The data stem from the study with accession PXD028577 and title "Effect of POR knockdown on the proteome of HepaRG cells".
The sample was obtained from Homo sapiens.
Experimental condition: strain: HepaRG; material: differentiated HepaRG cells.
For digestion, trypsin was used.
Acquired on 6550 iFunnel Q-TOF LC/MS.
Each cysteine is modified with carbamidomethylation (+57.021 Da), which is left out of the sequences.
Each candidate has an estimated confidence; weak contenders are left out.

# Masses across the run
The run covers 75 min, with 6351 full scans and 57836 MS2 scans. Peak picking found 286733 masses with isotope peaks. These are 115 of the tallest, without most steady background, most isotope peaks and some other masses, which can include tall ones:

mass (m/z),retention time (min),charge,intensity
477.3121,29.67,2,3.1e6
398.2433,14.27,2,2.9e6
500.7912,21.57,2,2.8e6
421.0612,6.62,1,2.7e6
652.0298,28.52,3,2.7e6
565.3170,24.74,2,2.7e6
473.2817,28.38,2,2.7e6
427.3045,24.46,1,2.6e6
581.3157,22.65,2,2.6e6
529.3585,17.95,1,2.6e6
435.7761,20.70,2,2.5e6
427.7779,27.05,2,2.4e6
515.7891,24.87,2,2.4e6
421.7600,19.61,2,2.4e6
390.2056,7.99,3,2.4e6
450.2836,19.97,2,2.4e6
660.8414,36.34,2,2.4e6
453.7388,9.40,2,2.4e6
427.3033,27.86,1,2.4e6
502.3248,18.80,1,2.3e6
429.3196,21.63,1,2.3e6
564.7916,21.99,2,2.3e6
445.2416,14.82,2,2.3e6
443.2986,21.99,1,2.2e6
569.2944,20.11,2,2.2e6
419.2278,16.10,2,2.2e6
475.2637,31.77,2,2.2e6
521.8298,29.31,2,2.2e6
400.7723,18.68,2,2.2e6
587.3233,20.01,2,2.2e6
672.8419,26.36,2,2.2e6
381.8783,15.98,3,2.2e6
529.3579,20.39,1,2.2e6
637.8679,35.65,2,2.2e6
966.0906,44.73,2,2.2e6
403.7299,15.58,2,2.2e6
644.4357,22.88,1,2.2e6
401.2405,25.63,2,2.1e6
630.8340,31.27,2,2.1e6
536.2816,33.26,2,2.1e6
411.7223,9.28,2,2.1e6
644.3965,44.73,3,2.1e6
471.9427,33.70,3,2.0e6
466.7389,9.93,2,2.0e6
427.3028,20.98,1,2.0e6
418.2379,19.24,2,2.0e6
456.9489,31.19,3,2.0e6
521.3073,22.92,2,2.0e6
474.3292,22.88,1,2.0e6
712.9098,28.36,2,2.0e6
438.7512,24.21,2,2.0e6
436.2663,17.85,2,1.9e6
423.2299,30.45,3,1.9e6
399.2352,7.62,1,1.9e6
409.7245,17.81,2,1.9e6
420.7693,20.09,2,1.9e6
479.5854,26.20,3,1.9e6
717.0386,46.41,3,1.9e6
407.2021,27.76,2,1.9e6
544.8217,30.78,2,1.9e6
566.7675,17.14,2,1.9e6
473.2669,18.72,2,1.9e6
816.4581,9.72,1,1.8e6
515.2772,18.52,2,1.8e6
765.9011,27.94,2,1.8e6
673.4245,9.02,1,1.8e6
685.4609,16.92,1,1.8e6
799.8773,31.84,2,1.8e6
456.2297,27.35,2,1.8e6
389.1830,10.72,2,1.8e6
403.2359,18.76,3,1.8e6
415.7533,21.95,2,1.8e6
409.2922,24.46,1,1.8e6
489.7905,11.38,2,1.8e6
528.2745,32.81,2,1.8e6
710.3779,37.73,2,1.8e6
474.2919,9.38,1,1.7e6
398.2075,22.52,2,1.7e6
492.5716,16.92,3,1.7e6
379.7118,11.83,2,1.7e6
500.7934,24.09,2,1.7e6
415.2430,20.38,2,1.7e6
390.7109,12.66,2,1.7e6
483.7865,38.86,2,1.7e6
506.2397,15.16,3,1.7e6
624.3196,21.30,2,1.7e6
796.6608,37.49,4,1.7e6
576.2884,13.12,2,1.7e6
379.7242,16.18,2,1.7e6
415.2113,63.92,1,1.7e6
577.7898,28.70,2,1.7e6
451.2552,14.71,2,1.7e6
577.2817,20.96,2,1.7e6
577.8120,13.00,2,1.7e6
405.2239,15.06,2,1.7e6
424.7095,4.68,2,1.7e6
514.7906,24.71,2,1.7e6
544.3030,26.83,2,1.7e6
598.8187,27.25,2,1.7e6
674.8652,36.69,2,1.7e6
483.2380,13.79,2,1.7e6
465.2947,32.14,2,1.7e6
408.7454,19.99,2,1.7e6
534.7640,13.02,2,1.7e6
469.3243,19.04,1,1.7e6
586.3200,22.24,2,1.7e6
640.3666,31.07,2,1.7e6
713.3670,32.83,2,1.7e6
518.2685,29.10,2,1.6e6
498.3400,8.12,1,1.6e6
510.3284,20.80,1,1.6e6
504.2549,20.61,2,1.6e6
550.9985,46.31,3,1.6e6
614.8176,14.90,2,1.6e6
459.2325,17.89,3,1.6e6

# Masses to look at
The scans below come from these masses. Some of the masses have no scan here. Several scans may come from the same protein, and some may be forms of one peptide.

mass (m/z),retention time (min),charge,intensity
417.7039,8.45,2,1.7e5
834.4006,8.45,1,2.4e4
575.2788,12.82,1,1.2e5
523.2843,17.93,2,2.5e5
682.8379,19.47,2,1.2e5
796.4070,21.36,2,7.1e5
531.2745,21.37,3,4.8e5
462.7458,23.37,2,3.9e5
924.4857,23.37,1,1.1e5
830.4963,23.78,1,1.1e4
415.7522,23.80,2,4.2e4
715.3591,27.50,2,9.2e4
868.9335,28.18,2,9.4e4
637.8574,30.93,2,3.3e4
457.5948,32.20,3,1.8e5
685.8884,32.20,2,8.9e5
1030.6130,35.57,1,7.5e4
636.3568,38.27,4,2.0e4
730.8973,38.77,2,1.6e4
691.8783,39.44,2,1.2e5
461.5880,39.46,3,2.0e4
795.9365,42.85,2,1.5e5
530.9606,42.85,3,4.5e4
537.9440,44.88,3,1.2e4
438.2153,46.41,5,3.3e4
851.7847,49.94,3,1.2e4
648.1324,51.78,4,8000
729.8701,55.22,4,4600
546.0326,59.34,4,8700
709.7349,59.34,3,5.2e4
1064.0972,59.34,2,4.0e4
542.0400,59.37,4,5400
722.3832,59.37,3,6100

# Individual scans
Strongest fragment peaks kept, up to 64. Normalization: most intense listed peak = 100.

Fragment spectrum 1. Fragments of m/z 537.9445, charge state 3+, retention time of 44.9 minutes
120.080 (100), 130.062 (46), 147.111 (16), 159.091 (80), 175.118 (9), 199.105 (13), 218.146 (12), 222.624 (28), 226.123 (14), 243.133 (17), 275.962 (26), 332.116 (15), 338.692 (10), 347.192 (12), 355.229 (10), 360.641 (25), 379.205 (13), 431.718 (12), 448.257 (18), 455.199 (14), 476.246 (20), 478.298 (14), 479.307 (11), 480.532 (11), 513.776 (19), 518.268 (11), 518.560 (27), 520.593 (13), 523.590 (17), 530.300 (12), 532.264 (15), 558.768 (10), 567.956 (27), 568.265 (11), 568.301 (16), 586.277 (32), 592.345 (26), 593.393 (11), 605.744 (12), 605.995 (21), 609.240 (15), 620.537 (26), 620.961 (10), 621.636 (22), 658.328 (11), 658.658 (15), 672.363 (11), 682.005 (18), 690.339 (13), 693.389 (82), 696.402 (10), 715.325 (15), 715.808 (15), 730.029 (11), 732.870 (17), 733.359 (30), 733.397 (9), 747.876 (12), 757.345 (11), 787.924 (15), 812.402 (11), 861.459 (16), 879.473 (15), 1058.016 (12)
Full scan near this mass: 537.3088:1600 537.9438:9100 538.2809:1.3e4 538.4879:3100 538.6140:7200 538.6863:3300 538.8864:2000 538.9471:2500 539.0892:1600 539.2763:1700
ID: (+43.01)-DKEVAFWTNLFAK
How sure: weak
Alternative assignments: DK(+43.01)EVAFWTNLFAK - very weak
Too few site-determining ions to place the modification firmly.
Peak identities (top candidate): 120.080 [imm F] | 147.111 [y1] | 159.091 [imm W] | 218.146 [y2] | 338.692 [y6-17(2+)] | 347.192 [y6(2+)] | 431.718 [y7-17(2+)] | 476.246 [internal-TNLF] | 478.298 [y4] | 513.776 [y8(2+)] | 532.264 [parent-17(3+)] | 558.768 [b9-18(2+)] | 568.265 [b5-18] | 586.277 [b5] | 592.345 [y5] | 693.389 [y6] | 715.325 [b6-18] | 733.359 [b6] | 861.459 [y7-18] | 879.473 [y7]

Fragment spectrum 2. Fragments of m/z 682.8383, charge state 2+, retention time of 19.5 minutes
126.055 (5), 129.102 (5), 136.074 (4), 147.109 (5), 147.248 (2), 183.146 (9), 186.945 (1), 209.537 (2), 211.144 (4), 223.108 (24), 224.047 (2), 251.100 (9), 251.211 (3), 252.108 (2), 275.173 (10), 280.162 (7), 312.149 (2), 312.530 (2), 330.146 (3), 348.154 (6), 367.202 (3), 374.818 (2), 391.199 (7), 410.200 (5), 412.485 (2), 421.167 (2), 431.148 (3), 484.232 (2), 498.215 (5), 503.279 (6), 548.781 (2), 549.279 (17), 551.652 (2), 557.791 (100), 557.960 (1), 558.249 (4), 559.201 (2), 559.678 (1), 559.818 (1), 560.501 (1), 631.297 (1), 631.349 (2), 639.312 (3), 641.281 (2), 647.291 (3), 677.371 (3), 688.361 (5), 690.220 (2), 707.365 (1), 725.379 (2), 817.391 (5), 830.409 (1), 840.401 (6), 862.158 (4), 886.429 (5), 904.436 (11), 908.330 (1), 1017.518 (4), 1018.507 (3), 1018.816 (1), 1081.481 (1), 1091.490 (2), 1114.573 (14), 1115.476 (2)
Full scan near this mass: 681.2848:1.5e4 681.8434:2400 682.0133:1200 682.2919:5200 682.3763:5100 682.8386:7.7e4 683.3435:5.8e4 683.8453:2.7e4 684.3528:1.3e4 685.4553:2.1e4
ID: SYPLSEGQLDQK
How sure: very strong
Alternative assignments: -
Peak identities: 129.102 [y1-18] | 136.074 [imm Y] | 211.144 [internal-PL] | 223.108 [a2] | 251.100 [b2] | 275.173 [y2] | 330.146 [b3-18] | 348.154 [b3] | 503.279 [y4] | 548.781 [y10-18(2+)] | 549.279 [y10-17(2+)] | 557.791 [y10(2+)] | 631.349 [y5] | 639.312 [y11(2+)] | 688.361 [y6] | 817.391 [y7] | 886.429 [y8-18] | 904.436 [y8] | 1017.518 [y9] | 1114.573 [y10]

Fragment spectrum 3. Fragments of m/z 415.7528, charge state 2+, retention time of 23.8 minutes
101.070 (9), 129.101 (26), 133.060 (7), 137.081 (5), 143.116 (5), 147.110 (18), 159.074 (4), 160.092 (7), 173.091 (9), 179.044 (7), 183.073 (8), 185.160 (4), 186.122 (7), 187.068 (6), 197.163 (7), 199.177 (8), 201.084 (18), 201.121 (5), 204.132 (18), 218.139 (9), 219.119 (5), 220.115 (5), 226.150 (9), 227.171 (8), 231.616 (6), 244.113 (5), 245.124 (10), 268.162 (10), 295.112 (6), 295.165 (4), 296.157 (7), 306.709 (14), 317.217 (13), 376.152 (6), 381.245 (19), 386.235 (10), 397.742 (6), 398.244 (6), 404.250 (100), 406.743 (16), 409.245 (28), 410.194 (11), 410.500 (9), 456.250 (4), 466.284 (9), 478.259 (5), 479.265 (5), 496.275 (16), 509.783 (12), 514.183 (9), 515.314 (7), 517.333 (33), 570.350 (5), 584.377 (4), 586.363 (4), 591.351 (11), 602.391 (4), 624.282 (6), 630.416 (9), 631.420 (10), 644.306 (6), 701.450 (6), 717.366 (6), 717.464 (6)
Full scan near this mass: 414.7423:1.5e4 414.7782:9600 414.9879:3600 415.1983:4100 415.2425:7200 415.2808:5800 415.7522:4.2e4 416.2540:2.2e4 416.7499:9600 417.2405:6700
ID: EALLSIGK
How sure: very strong
Alternative assignments: -
Peak identities: 129.101 [y1-18] | 147.110 [y1] | 173.091 [a2] | 183.073 [b2-18] | 186.122 [y2-18] | 201.084 [b2] | 201.121 [internal-LS] | 204.132 [y2] | 296.157 [b3-18] | 306.709 [y6-18(2+)] | 317.217 [y3] | 386.235 [y4-18] | 404.250 [y4] | 406.743 [parent-18(2+)] | 409.245 [b4-18] | 496.275 [b5-18] | 517.333 [y5] | 630.416 [y6] | 701.450 [y7]

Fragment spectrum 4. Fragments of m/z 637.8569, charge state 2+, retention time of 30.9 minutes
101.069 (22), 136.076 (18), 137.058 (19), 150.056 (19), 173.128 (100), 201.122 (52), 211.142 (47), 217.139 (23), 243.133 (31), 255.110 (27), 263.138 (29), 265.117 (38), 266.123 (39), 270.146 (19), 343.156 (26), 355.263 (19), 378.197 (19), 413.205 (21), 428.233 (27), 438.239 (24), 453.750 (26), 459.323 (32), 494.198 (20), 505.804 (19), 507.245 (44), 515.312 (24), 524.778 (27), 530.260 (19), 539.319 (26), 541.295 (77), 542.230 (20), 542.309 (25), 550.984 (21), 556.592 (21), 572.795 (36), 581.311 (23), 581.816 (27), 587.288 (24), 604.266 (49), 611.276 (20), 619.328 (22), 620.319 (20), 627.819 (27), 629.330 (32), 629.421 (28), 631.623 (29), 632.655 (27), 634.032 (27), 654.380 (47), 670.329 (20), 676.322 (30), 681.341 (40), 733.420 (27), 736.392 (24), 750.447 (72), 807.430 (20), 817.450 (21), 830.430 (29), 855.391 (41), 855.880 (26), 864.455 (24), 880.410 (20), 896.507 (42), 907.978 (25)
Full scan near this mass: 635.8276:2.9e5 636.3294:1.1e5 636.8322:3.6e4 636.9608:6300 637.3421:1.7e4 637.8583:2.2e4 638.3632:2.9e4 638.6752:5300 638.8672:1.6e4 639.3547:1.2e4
ID: LPSLGAGFSQGLK
How sure: moderate
Alternative assignments: TYIELLPPAEK with an M+1 precursor - very weak
More than one peptide fits the precursor and some of the fragments.
Peak identities (top candidate): 101.069 [imm Q] | 211.142 [b2] | 539.319 [b6] | 572.795 [y12-17(2+)] | 581.311 [y12(2+)] | 581.816 [y12(2+) 13C] | 629.330 [parent-17(2+)] | 736.392 [y7] | 807.430 [y8] | 830.430 [b9] | 864.455 [y9]

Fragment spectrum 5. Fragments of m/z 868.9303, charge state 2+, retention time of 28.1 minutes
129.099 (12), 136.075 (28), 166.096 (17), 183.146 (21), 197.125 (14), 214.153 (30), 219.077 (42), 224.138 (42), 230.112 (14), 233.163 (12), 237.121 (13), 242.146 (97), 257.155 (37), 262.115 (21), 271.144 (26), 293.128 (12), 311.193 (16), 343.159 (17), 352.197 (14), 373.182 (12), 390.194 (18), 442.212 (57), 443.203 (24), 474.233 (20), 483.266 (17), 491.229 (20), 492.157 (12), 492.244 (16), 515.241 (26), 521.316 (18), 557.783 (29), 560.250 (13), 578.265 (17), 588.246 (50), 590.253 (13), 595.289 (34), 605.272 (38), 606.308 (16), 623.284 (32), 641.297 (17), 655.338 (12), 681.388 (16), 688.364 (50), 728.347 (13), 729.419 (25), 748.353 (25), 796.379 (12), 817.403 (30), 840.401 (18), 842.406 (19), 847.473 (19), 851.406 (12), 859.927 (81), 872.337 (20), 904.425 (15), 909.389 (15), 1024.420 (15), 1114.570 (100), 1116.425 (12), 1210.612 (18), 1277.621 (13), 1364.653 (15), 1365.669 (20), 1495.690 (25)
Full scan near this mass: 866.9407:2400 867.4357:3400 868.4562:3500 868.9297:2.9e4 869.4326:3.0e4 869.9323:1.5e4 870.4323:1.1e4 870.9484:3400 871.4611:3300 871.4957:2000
Compared with scan 2, the neutral mass is about 372.18 Da heavier. Recurring here: scan 2's y6, y7, y8, y10 and y10(2+). Moved by the same mass: that scan's b2 to 623.284 (b5 here).
ID: QLMSYPLSEGQLDQK
How sure: very strong
Alternative assignments: -
Peak identities: 136.075 [imm Y] | 214.153 [a2] | 219.077 [internal-MS] | 224.138 [b2-18] | 242.146 [b2] | 373.182 [b3] | 390.194 [y3] | 442.212 [b4-18] | 557.783 [y10(2+)] | 595.289 [a5] | 605.272 [b5-18] | 623.284 [b5] | 688.364 [y6] | 748.353 [y13(2+)] | 796.379 [y14-17(2+)] | 817.403 [y7] | 859.927 [parent-18(2+)] | 904.425 [y8] | 1114.570 [y10] | 1277.621 [y11] | 1364.653 [y12] | 1495.690 [y13]

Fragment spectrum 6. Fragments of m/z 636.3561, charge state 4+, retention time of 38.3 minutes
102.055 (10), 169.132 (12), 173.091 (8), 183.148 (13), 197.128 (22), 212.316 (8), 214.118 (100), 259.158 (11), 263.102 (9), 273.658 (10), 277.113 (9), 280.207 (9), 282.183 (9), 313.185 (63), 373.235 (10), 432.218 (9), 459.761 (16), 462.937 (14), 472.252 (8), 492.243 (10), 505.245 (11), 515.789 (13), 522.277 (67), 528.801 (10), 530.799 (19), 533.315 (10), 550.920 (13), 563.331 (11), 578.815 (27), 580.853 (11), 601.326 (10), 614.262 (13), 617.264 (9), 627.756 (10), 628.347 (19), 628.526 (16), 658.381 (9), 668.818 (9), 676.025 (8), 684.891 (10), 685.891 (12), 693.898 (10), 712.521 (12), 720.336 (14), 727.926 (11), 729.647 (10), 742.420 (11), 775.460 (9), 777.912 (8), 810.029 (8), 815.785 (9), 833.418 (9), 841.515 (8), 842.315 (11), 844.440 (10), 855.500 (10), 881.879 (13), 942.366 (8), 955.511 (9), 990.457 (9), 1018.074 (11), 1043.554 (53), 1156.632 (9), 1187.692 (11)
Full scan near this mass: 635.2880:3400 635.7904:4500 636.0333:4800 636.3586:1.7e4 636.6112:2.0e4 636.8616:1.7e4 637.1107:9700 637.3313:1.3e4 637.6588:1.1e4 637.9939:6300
ID: VNVPVIGGHAGK(+43.01)TIIPLISQCTPK
How sure: very weak
Alternative assignments: -
Peak identities: 169.132 [internal-VP-28] | 197.128 [internal-VP] | 214.118 [b2] | 313.185 [b3] | 462.937 [b14(3+)] | 505.245 [y4] | 522.277 [y9(2+)] | 578.815 [y10(2+)] | 628.347 [b13-18(2+)] | 684.891 [b14-18(2+)] | 685.891 [y12(2+)] | 693.898 [b14(2+)] | 720.336 [y6] | 833.418 [y7] | 855.500 [b17(2+)] | 1043.554 [y9] | 1156.632 [y10]

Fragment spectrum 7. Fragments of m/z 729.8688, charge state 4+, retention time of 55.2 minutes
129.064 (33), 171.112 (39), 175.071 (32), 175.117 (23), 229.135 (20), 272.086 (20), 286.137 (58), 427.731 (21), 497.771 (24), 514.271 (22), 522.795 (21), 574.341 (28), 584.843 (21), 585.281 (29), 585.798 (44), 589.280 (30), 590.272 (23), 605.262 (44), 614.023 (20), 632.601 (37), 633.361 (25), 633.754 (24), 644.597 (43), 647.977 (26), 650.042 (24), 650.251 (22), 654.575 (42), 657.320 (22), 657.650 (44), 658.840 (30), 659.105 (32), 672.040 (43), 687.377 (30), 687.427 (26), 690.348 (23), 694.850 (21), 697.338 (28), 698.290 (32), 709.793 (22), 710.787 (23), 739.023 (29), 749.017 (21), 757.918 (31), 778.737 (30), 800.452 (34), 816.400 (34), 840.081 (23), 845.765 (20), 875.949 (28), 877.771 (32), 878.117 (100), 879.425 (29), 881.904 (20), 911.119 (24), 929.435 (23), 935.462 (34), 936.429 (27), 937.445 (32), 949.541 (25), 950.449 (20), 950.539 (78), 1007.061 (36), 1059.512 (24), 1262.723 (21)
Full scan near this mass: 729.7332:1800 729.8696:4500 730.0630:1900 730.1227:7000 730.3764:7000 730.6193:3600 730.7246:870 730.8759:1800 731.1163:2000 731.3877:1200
ID: LGDPAEYAHLVQAIIENPFLNGEVIR with a calcium ion in place of two protons (+37.947 Da); the site is not settled
How sure: weak
Alternative assignments: -
Peak identities: 171.112 [b2] | 175.117 [y1] | 286.137 [b3] | 522.795 [y9(2+)] | 687.377 [y6] | 778.737 [y20(3+)] | 800.452 [y7] | 875.949 [y15(2+)] | 877.771 [y23(3+)] | 936.429 [b9-18]

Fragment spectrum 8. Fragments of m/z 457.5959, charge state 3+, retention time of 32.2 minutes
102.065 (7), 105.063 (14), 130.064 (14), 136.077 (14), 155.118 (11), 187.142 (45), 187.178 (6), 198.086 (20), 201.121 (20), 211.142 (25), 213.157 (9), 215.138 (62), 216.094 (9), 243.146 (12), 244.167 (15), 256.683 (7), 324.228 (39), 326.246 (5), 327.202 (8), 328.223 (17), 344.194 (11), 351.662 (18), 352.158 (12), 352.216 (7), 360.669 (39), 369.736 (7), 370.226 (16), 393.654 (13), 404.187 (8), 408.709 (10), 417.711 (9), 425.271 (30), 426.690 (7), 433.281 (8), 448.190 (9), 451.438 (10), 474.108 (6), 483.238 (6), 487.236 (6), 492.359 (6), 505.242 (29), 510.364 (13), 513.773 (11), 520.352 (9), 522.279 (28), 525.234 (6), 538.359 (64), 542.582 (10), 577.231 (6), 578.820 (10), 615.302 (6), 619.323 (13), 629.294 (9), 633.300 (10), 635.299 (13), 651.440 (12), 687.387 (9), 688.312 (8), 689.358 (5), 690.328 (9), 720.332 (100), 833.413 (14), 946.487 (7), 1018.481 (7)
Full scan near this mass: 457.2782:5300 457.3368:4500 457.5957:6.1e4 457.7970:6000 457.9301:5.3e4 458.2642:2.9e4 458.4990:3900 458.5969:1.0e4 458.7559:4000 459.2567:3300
ID: TIIPLISQCTPK
How sure: very strong
Alternative assignments: -
Peak identities: 187.142 [a2] | 198.086 [internal-SQ-18] | 201.121 [internal-IS] | 211.142 [internal-IP] | 215.138 [b2] | 216.094 [internal-SQ] | 244.167 [y2] | 324.228 [internal-IIP] | 327.202 [y3-18] | 328.223 [b3] | 351.662 [y6-18(2+)] | 352.158 [y6-17(2+)] | 360.669 [y6(2+)] | 425.271 [b4] | 487.236 [y4-18] | 505.242 [y4] | 510.364 [a5] | 520.352 [b5-18] | 522.279 [y9(2+)] | 538.359 [b5] | 578.820 [y10(2+)] | 633.300 [y5] | 651.440 [b6] | 720.332 [y6] | 833.413 [y7]

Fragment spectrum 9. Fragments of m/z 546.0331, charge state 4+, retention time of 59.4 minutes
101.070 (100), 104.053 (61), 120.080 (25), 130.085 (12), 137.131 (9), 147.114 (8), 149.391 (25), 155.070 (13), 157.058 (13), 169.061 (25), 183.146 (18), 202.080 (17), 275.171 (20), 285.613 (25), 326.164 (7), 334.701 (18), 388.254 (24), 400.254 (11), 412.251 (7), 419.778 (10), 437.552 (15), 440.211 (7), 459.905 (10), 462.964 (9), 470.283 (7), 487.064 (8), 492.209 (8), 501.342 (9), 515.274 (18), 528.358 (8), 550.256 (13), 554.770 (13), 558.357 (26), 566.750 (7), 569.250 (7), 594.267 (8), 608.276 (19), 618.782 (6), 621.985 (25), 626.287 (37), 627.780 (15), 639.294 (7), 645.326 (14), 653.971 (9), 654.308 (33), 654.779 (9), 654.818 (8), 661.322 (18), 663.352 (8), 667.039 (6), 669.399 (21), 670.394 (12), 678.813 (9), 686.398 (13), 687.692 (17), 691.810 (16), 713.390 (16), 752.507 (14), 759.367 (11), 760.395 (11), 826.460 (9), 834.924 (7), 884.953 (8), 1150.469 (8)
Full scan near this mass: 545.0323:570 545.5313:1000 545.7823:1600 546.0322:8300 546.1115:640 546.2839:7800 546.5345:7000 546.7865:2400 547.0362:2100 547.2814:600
ID: NSTIVFPLPIDM(+15.99)LQGIIGAK + a calcium ion in place of two protons (+37.947 Da) (site open)
How sure: strong
Alternative assignments: -
Peak identities: 101.070 [imm Q] | 104.053 [imm M] | 120.080 [imm F] | 130.085 [y1-17] | 147.114 [y1] | 202.080 [b2] | 275.171 [y3] | 388.254 [y4] | 400.254 [y8(2+)] | 412.251 [internal-LQGI] | 501.342 [y5] | 515.274 [b5] | 550.256 [y10(2+)] | 558.357 [y6] | 645.326 [b6-17] | 669.399 [y7-17] | 760.395 [y14(2+)]

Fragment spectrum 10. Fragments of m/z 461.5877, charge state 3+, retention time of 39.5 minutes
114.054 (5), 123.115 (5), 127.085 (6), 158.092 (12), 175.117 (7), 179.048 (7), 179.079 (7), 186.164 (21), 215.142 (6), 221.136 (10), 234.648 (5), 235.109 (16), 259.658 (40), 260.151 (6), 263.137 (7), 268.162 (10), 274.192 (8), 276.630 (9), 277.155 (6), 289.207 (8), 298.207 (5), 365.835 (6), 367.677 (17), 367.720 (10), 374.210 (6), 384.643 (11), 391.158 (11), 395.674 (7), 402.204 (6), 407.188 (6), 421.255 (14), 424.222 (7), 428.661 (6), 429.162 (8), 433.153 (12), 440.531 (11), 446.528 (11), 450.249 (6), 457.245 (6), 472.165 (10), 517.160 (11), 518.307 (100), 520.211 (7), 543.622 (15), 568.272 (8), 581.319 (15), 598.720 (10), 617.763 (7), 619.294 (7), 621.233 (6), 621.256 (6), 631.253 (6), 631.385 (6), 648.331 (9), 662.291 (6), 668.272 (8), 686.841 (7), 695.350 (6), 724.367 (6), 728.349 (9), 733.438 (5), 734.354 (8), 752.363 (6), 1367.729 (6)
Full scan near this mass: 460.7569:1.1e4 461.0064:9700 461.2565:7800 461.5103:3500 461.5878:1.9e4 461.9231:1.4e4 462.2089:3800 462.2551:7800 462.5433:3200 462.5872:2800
ID: LTAYAMTIPFVR
How sure: very strong
Alternative assignments: -
Peak identities: 158.092 [y1-17] | 175.117 [y1] | 215.142 [b2] | 259.658 [y4(2+)] | 268.162 [b3-18] | 274.192 [y2] | 421.255 [y3] | 518.307 [y4] | 631.385 [y5] | 724.367 [a7] | 734.354 [b7-18] | 752.363 [b7]

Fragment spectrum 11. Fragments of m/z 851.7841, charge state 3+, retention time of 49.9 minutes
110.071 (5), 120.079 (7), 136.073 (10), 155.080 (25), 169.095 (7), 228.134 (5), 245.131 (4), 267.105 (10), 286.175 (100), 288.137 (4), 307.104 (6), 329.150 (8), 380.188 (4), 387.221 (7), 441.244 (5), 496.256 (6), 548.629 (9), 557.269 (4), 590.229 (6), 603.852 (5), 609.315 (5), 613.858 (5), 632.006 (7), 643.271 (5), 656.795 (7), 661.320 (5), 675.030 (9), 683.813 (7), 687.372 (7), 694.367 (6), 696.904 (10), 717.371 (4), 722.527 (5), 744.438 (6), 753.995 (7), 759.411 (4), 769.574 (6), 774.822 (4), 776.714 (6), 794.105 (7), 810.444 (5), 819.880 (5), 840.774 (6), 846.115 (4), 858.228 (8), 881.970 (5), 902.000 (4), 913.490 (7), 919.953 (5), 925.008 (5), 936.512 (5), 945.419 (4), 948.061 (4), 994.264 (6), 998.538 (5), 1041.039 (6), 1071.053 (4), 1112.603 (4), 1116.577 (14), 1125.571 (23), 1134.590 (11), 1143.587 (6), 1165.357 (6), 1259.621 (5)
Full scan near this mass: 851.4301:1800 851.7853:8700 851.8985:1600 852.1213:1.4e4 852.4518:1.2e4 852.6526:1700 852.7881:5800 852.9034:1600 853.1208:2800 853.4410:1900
ID: EHILPSLAHLLPALDCLEGSTPGL
How sure: strong
Alternative assignments: -
Peak identities: 110.071 [imm H] | 267.105 [b2] | 286.175 [y3] | 380.188 [b3] | 387.221 [y4] | 603.852 [b11-18(2+)] | 696.904 [b13(2+)] | 744.438 [b14-18(2+)] | 846.115 [parent-17(3+)] | 881.970 [b16-18(2+)] | 998.538 [b9] | 1125.571 [b21-18(2+)] | 1134.590 [b21(2+)]

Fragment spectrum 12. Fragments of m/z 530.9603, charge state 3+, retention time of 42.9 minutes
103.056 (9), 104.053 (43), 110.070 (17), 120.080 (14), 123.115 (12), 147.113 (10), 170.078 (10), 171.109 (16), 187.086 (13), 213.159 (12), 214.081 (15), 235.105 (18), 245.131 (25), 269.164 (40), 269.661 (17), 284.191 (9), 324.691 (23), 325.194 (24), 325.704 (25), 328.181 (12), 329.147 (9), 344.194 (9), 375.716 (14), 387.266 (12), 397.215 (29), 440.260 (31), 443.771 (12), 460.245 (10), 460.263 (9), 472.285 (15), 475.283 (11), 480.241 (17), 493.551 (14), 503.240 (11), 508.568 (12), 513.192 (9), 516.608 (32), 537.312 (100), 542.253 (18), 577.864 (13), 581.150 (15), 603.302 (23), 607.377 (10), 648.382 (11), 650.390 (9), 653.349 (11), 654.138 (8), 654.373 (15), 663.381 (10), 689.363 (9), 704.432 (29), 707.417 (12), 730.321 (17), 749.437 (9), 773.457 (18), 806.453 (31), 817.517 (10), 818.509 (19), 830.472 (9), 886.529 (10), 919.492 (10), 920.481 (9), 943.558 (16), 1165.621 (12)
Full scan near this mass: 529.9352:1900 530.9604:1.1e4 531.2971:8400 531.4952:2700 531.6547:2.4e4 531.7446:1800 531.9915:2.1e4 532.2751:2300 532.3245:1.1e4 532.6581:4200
ID: VLDVNLMGTFNVIR
How sure: very strong
Alternative assignments: -
Peak identities: 104.053 [imm M] | 120.080 [imm F] | 213.159 [b2] | 324.691 [y5(2+)] | 328.181 [b3] | 387.266 [y3] | 460.245 [y8-18(2+)] | 648.382 [y5] | 654.373 [b6] | 749.437 [y6] | 806.453 [y7] | 919.492 [y8-18] | 920.481 [y8-17]
Apparently also in the isolation window: LLGQFTLIGIPPAPR (3+), giving 440.260 [y4] | 537.312 [y5] | 650.390 [y6] | 707.417 [y7] | 886.529 [b8] | 943.558 [b9]

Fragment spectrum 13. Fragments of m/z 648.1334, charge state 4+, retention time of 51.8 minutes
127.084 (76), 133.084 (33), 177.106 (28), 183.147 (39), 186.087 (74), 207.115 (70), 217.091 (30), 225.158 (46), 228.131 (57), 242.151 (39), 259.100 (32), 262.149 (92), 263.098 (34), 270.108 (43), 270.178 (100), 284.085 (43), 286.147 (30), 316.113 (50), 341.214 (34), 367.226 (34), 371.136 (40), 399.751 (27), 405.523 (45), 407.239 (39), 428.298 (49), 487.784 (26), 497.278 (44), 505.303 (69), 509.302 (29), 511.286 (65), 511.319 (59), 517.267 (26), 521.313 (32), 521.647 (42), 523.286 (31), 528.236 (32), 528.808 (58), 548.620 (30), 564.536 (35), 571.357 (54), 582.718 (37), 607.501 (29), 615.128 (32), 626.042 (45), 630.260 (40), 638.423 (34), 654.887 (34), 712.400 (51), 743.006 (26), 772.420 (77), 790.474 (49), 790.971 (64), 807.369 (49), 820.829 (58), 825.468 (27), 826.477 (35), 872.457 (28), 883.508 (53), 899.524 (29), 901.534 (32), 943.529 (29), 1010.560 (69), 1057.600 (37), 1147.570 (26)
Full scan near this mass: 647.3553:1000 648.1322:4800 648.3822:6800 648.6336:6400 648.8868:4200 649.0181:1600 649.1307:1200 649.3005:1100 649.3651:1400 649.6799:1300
ID: VAVLGASGGIGQPLSLLLK(+43.01)NSPLVSR
How sure: weak
Alternative assignments: -
Peak identities: 228.131 [internal-GGI] | 262.149 [y2] | 270.178 [b3] | 341.214 [internal-AVLG] | 511.319 [b6] | 528.808 [y9(2+)] | 571.357 [y5] | 712.400 [b9] | 772.420 [y7] | 790.474 [y14(2+)] | 790.971 [y14(2+) 13C] | 825.468 [b10] | 943.529 [y8] | 1010.560 [b12]

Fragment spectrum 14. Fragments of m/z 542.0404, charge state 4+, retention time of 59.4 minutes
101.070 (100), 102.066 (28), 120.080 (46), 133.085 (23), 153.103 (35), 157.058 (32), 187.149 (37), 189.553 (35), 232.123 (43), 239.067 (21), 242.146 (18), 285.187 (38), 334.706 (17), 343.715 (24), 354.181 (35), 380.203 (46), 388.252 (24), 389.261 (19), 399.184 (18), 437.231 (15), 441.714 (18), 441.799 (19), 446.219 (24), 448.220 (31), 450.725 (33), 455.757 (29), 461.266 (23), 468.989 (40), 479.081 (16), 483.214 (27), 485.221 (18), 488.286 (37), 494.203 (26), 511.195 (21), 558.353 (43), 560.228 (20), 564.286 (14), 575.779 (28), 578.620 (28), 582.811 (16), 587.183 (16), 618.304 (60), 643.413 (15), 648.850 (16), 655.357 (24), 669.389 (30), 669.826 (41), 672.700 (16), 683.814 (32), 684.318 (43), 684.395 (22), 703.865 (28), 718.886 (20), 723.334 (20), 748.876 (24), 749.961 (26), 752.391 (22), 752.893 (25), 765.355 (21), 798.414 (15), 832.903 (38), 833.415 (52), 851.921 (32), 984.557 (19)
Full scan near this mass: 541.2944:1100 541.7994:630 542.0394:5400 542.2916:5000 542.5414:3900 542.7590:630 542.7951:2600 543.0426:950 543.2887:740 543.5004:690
ID: NSTIVFPLPIDMLQGIIGAK, carrying a calcium ion in place of two protons (+37.947 Da) at an undetermined site
How sure: weak
Alternative assignments: -
Peak identities: 101.070 [imm Q] | 120.080 [imm F] | 343.715 [y7(2+)] | 388.252 [y4] | 399.184 [b4-17] | 558.353 [y6] | 669.389 [y7-17] | 703.865 [y13(2+)] | 752.391 [y14(2+)] | 752.893 [y14(2+) 13C]

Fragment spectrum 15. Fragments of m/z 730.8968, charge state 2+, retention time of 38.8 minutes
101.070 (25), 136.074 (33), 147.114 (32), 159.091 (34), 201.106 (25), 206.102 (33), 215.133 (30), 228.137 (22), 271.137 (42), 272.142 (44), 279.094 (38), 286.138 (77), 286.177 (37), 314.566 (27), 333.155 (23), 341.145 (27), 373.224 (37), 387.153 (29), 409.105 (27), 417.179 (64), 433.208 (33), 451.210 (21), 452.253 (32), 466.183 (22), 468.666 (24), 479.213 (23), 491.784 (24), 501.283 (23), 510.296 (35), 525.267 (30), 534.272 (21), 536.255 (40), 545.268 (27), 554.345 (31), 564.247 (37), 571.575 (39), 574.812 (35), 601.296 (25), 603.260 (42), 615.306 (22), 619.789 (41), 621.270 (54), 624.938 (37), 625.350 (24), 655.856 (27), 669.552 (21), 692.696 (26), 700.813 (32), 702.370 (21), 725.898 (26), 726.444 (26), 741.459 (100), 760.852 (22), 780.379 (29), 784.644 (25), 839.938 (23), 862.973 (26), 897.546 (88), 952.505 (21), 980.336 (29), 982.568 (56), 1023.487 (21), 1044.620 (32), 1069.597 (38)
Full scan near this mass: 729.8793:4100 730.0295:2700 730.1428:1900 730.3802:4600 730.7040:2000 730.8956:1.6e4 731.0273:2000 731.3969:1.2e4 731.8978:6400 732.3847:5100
ID: ADVMFGVPSVIVAR
How sure: weak
Alternative assignments: -
Peak identities: 286.138 [b3] | 417.179 [b4] | 536.255 [a5] | 564.247 [b5] | 603.260 [b6-18] | 621.270 [b6] | 741.459 [y7] | 897.546 [y9] | 1044.620 [y10]

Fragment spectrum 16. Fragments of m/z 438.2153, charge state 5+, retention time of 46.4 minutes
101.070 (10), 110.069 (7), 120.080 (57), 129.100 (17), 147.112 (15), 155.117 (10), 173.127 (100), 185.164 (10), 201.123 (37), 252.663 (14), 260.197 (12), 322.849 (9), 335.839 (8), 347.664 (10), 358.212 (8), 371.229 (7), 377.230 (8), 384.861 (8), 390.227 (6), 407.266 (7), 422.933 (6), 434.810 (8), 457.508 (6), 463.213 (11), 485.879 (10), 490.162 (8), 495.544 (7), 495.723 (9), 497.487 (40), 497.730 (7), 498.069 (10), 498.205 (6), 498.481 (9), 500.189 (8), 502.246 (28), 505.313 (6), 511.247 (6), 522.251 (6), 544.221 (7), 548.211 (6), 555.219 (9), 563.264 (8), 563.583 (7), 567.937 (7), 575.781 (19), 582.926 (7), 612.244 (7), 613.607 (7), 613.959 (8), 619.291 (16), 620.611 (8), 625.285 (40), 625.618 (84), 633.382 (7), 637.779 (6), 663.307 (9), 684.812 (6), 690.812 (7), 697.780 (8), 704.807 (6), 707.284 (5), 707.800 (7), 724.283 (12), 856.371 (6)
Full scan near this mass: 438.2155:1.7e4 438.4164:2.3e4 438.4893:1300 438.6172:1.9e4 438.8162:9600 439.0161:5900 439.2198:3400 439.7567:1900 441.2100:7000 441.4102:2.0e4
ID: unassigned

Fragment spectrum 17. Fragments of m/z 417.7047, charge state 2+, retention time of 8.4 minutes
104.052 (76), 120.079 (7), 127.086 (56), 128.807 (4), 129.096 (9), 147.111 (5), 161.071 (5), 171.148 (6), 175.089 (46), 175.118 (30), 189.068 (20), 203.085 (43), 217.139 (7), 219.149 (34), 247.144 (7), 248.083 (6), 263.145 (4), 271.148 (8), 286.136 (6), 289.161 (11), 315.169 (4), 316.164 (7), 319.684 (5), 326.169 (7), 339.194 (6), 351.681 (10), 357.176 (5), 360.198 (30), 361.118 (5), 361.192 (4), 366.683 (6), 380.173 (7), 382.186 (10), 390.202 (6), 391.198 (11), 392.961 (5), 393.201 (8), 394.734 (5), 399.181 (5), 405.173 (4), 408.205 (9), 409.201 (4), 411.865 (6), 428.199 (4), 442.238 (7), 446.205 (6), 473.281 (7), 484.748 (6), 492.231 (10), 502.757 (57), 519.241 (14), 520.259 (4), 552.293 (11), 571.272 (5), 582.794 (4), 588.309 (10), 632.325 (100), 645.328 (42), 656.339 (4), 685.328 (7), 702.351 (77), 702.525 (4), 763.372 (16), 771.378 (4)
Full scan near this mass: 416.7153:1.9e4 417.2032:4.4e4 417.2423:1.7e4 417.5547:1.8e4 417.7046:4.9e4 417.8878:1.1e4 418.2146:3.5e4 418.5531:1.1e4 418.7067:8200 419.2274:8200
ID: MGGDIANR with an M+1 precursor
How sure: strong
Alternative assignments: -
Peak identities: 104.052 [imm M] | 175.118 [y1] | 189.068 [b2] | 289.161 [y2] | 351.681 [y7(2+)] | 357.176 [internal-GDIA] | 360.198 [y3] | 361.118 [b4] | 473.281 [y4] | 588.309 [y5] | 645.328 [y6] | 685.328 [y7-17] | 702.351 [y7]

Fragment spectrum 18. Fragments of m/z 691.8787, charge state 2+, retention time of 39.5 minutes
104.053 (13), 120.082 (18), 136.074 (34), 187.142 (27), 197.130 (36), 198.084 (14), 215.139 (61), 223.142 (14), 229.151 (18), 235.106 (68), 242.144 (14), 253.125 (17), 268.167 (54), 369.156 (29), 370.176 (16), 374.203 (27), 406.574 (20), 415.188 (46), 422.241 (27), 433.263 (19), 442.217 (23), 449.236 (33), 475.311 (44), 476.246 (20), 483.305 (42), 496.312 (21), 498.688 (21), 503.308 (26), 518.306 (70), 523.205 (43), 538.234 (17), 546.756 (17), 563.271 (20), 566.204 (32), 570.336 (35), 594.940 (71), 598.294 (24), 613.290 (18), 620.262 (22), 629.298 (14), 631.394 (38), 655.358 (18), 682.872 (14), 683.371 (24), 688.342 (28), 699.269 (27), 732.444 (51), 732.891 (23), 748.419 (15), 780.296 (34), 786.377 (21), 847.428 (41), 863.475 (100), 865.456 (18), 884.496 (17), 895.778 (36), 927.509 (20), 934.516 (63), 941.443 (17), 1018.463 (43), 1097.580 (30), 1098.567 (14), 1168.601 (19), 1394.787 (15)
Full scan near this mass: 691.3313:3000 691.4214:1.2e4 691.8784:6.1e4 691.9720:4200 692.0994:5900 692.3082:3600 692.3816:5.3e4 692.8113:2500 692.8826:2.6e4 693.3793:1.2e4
The same neutral mass as scan 10, at another charge and at about the same time. Recurring here: scan 10's b2, y4 and y5.
ID: LTAYAMTIPFVR
How sure: very strong
Alternative assignments: -
Peak identities: 104.053 [imm M] | 120.082 [imm F] | 136.074 [imm Y] | 187.142 [a2] | 197.130 [b2-18] | 215.139 [b2] | 268.167 [b3-18] | 449.236 [b4] | 518.306 [y4] | 631.394 [y5] | 682.872 [parent-18(2+)] | 683.371 [parent-17(2+)] | 732.444 [y6] | 847.428 [b8-18] | 863.475 [y7] | 865.456 [b8] | 934.516 [y8] | 1097.580 [y9] | 1168.601 [y10]

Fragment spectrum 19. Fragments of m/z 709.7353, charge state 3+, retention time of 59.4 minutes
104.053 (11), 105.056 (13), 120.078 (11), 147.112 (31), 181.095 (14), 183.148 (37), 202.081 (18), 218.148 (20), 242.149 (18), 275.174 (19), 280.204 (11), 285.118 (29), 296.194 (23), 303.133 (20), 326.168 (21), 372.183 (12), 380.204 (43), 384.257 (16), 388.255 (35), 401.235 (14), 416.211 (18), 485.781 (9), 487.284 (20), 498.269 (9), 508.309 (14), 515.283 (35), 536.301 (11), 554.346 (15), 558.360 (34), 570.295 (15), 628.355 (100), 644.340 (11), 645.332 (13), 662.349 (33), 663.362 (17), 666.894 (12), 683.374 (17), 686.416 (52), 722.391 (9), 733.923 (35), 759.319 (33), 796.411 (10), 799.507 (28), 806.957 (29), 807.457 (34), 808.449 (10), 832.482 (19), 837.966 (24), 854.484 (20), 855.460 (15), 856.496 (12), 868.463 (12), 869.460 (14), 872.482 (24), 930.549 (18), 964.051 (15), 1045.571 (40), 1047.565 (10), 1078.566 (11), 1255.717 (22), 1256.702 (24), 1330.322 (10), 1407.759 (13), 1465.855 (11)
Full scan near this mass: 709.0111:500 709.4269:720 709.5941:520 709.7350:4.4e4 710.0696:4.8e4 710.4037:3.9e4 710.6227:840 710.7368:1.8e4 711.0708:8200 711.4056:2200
Compared with scan 9, the neutral mass is about 53.92 Da lighter. The peaks in common include that scan's b2, b5, y1, y3, y4 and y6.
ID: NSTIVFPLPIDMLQGIIGAK
How sure: very strong
Alternative assignments: -
Peak identities: 104.053 [imm M] | 147.112 [y1] | 202.081 [b2] | 218.148 [y2] | 242.149 [internal-LQ] | 275.174 [y3] | 285.118 [b3-18] | 303.133 [b3] | 326.168 [internal-PID] | 388.255 [y4] | 416.211 [b4] | 487.284 [a5] | 515.283 [b5] | 558.360 [y6] | 570.295 [internal-PIDML] | 628.355 [y12(2+)] | 644.340 [b6-18] | 645.332 [b6-17] | 662.349 [b6] | 686.416 [y7] | 799.507 [y8] | 806.957 [y15(2+)] | 807.457 [y15(2+) 13C] | 854.484 [b8-18] | 855.460 [b8-17] | 856.496 [y16(2+)] | 872.482 [b8] | 930.549 [y9] | 1045.571 [y10] | 1255.717 [y12] | 1465.855 [y14]

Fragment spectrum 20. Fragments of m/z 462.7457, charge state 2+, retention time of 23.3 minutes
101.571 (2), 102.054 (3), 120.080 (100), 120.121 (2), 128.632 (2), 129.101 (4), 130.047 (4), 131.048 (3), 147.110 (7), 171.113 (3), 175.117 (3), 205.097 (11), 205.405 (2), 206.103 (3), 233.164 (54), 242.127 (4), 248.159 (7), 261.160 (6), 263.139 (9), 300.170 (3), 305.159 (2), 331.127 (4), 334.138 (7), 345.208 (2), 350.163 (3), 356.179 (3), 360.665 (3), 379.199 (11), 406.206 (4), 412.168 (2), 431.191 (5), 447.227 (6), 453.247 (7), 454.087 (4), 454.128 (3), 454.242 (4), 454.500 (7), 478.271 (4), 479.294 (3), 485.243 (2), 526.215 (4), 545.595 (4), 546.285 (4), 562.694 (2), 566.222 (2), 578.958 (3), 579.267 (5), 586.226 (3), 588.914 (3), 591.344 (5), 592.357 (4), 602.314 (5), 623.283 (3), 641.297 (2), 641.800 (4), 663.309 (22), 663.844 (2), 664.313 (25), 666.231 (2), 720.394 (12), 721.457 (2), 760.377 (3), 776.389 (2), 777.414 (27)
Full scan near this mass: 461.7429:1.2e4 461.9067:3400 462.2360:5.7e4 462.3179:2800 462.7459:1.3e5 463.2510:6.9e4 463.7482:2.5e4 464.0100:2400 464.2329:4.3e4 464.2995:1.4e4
ID: FGELVMTK
How sure: very strong
Alternative assignments: -
Peak identities: 102.054 [imm E] | 120.080 [imm F] | 129.101 [y1-18] | 147.110 [y1] | 205.097 [b2] | 206.103 [b2 13C] | 248.159 [y2] | 334.138 [b3] | 379.199 [y3] | 447.227 [b4] | 454.242 [parent-17(2+)] | 478.271 [y4] | 546.285 [b5] | 591.344 [y5] | 720.394 [y6] | 760.377 [b7-18] | 777.414 [y7]

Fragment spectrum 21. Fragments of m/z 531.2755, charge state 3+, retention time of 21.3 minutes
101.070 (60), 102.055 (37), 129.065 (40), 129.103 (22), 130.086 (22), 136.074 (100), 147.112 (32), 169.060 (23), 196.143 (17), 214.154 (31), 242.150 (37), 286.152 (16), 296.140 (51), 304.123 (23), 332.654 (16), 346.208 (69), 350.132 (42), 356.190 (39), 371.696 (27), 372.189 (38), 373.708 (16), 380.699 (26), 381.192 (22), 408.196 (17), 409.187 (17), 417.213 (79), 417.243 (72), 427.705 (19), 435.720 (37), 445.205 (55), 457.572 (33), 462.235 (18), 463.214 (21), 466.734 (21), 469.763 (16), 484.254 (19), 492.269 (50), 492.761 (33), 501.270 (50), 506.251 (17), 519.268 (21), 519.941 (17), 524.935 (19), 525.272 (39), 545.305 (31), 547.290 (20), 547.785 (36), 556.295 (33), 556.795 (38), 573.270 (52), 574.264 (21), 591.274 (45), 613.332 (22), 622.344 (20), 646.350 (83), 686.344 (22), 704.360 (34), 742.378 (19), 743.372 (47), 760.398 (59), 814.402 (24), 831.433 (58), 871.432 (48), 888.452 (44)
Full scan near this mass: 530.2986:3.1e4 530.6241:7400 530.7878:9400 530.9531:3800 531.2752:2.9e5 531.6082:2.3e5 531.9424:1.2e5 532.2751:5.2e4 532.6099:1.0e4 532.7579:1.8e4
ID: EGYLQIGANTQAAQK
How sure: very strong
Alternative assignments: -
Peak identities: 101.070 [imm Q] | 102.055 [a1] | 129.065 [internal-GA] | 129.103 [y1-18] | 130.086 [y1-17] | 136.074 [imm Y] | 147.112 [y1] | 169.060 [b2-18] | 214.154 [internal-LQ-28] | 242.150 [internal-LQ] | 346.208 [y3] | 350.132 [b3] | 356.190 [internal-IGAN] | 371.696 [y7-18(2+)] | 372.189 [y7-17(2+)] | 380.699 [y7(2+)] | 417.243 [y4] | 435.720 [y9-18(2+)] | 445.205 [b4-18] | 462.235 [internal-GYLQ] | 463.214 [b4] | 492.269 [y10-18(2+)] | 492.761 [y10-17(2+)] | 501.270 [y10(2+)] | 525.272 [parent-18(3+)] | 545.305 [y5] | 556.295 [y11-18(2+)] | 556.795 [y11-18(2+) 13C] | 573.270 [b5-18] | 591.274 [b5] | 613.332 [y12-17(2+)] | 646.350 [y6] | 686.344 [b6-18] | 704.360 [b6] | 742.378 [y7-18] | 743.372 [b7-18] | 760.398 [y7] | 814.402 [b8-18] | 831.433 [y8] | 871.432 [y9-17] | 888.452 [y9]

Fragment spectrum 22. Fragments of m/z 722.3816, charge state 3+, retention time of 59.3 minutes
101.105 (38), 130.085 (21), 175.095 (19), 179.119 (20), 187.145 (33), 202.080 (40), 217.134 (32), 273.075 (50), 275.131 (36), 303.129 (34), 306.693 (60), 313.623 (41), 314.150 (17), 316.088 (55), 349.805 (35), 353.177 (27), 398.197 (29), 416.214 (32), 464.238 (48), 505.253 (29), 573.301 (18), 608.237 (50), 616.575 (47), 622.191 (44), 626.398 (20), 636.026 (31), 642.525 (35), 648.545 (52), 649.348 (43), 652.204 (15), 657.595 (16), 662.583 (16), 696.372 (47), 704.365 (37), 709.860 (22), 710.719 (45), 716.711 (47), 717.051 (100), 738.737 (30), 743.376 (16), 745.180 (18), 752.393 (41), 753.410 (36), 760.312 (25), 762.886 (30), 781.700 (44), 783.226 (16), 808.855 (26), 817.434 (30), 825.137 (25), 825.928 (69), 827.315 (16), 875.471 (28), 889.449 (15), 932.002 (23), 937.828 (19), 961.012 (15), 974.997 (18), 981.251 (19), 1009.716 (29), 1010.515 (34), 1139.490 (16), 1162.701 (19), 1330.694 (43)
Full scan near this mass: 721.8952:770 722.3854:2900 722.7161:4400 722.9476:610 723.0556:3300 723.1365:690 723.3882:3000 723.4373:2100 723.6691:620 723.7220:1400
ID: none found

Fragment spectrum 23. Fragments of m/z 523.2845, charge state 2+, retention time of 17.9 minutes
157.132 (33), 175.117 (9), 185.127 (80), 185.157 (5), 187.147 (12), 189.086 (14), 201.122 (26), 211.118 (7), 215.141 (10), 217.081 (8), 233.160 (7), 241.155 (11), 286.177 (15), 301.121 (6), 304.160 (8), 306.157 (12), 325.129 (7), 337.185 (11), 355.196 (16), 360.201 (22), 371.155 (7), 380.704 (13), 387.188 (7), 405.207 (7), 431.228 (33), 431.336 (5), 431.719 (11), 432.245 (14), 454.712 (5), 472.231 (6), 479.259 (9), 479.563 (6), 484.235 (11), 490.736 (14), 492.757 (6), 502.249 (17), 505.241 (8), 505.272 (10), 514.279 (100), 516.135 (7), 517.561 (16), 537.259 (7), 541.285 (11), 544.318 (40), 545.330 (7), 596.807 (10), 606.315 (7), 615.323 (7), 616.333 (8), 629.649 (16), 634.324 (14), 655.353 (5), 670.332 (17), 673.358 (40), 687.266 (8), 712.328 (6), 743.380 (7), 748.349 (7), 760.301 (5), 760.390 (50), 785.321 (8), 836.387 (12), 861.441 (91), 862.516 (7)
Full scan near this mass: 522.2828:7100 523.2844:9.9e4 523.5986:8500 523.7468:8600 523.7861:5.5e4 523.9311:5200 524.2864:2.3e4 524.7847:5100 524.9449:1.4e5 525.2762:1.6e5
ID: ALTSELANAR
How sure: very strong
Alternative assignments: -
Peak identities: 157.132 [a2] | 175.117 [y1] | 185.127 [b2] | 189.086 [internal-TS] | 217.081 [internal-SE] | 286.177 [b3] | 337.185 [y6(2+)] | 355.196 [b4-18] | 360.201 [y3] | 380.704 [y7(2+)] | 431.228 [y4] | 479.259 [y9-17(2+)] | 484.235 [b5-18] | 502.249 [b5] | 514.279 [parent-18(2+)] | 544.318 [y5] | 615.323 [b6] | 655.353 [y6-18] | 673.358 [y6] | 743.380 [y7-17] | 760.390 [y7] | 861.441 [y8]

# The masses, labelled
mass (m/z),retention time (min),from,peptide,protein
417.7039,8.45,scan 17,MGGDIANR with an M+1 precursor,PA2G4
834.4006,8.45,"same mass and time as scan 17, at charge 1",MGGDIANR with an M+1 precursor,PA2G4
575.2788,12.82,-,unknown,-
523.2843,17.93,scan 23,ALTSELANAR,MSN
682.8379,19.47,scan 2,SYPLSEGQLDQK,CES1
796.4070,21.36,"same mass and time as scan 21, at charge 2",EGYLQIGANTQAAQK,CES1
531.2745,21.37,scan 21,EGYLQIGANTQAAQK,CES1
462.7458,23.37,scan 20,FGELVMTK,HADHA
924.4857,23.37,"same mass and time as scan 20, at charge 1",FGELVMTK,HADHA
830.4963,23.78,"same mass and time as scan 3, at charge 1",EALLSIGK,FAM136A
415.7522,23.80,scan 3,EALLSIGK,FAM136A
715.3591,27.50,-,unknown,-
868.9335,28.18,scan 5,QLMSYPLSEGQLDQK,CES1
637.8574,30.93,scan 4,LPSLGAGFSQGLK (uncertain),"PELP1, if the peptide is right"
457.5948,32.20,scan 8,TIIPLISQCTPK,MDH2
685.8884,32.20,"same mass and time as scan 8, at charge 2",TIIPLISQCTPK,MDH2
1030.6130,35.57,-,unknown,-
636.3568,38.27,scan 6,VNVPVIGGHAGK(+43.01)TIIPLISQCTPK (only a guess),"MDH2, if the peptide is right"
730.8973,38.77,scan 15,ADVMFGVPSVIVAR (uncertain),"CES1, if the peptide is right"
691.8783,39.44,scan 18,LTAYAMTIPFVR,HADHA
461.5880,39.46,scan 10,LTAYAMTIPFVR,HADHA
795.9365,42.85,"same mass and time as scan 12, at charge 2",VLDVNLMGTFNVIR,HSD17B10
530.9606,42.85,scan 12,VLDVNLMGTFNVIR,HSD17B10
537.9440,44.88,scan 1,(+43.01)-DKEVAFWTNLFAK (site uncertain),CES1
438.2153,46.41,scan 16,unknown,-
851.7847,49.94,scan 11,EHILPSLAHLLPALDCLEGSTPGL,HDHD3
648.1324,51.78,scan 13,VAVLGASGGIGQPLSLLLK(+43.01)NSPLVSR (only a guess),"MDH2, if the peptide is right"
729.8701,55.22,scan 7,LGDPAEYAHLVQAIIENPFLNGEVIR with a calcium ion in place of two protons (+37.947 Da) (unlocalised) (only a guess),"HSD17B10, if the peptide is right"
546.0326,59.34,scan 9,"NSTIVFPLPIDM(+15.99)LQGIIGAK, carrying a calcium ion in place of two protons (+37.947 Da) at an undetermined site",STOM
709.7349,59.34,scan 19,NSTIVFPLPIDMLQGIIGAK,STOM
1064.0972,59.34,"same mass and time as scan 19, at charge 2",NSTIVFPLPIDMLQGIIGAK,STOM
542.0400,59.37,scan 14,NSTIVFPLPIDMLQGIIGAK with a calcium ion in place of two protons (+37.947 Da); the site is not settled (only a guess),"STOM, if the peptide is right"
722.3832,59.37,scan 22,unknown,-

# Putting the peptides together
- Scans 1, 2, 5 and 21: 4 peptides of Liver carboxylesterase 1 (CES1, P23141). These scans cover residues 362-376, 524-538 and 541-553 of its 567 residues. Scan 15 may belong here too.
- Scans 10, 18 and 20: 2 peptides of Trifunctional enzyme subunit alpha, mitochondrial (HADHA, P40939). These scans cover residues 268-279 and 327-334 of its 763 residues.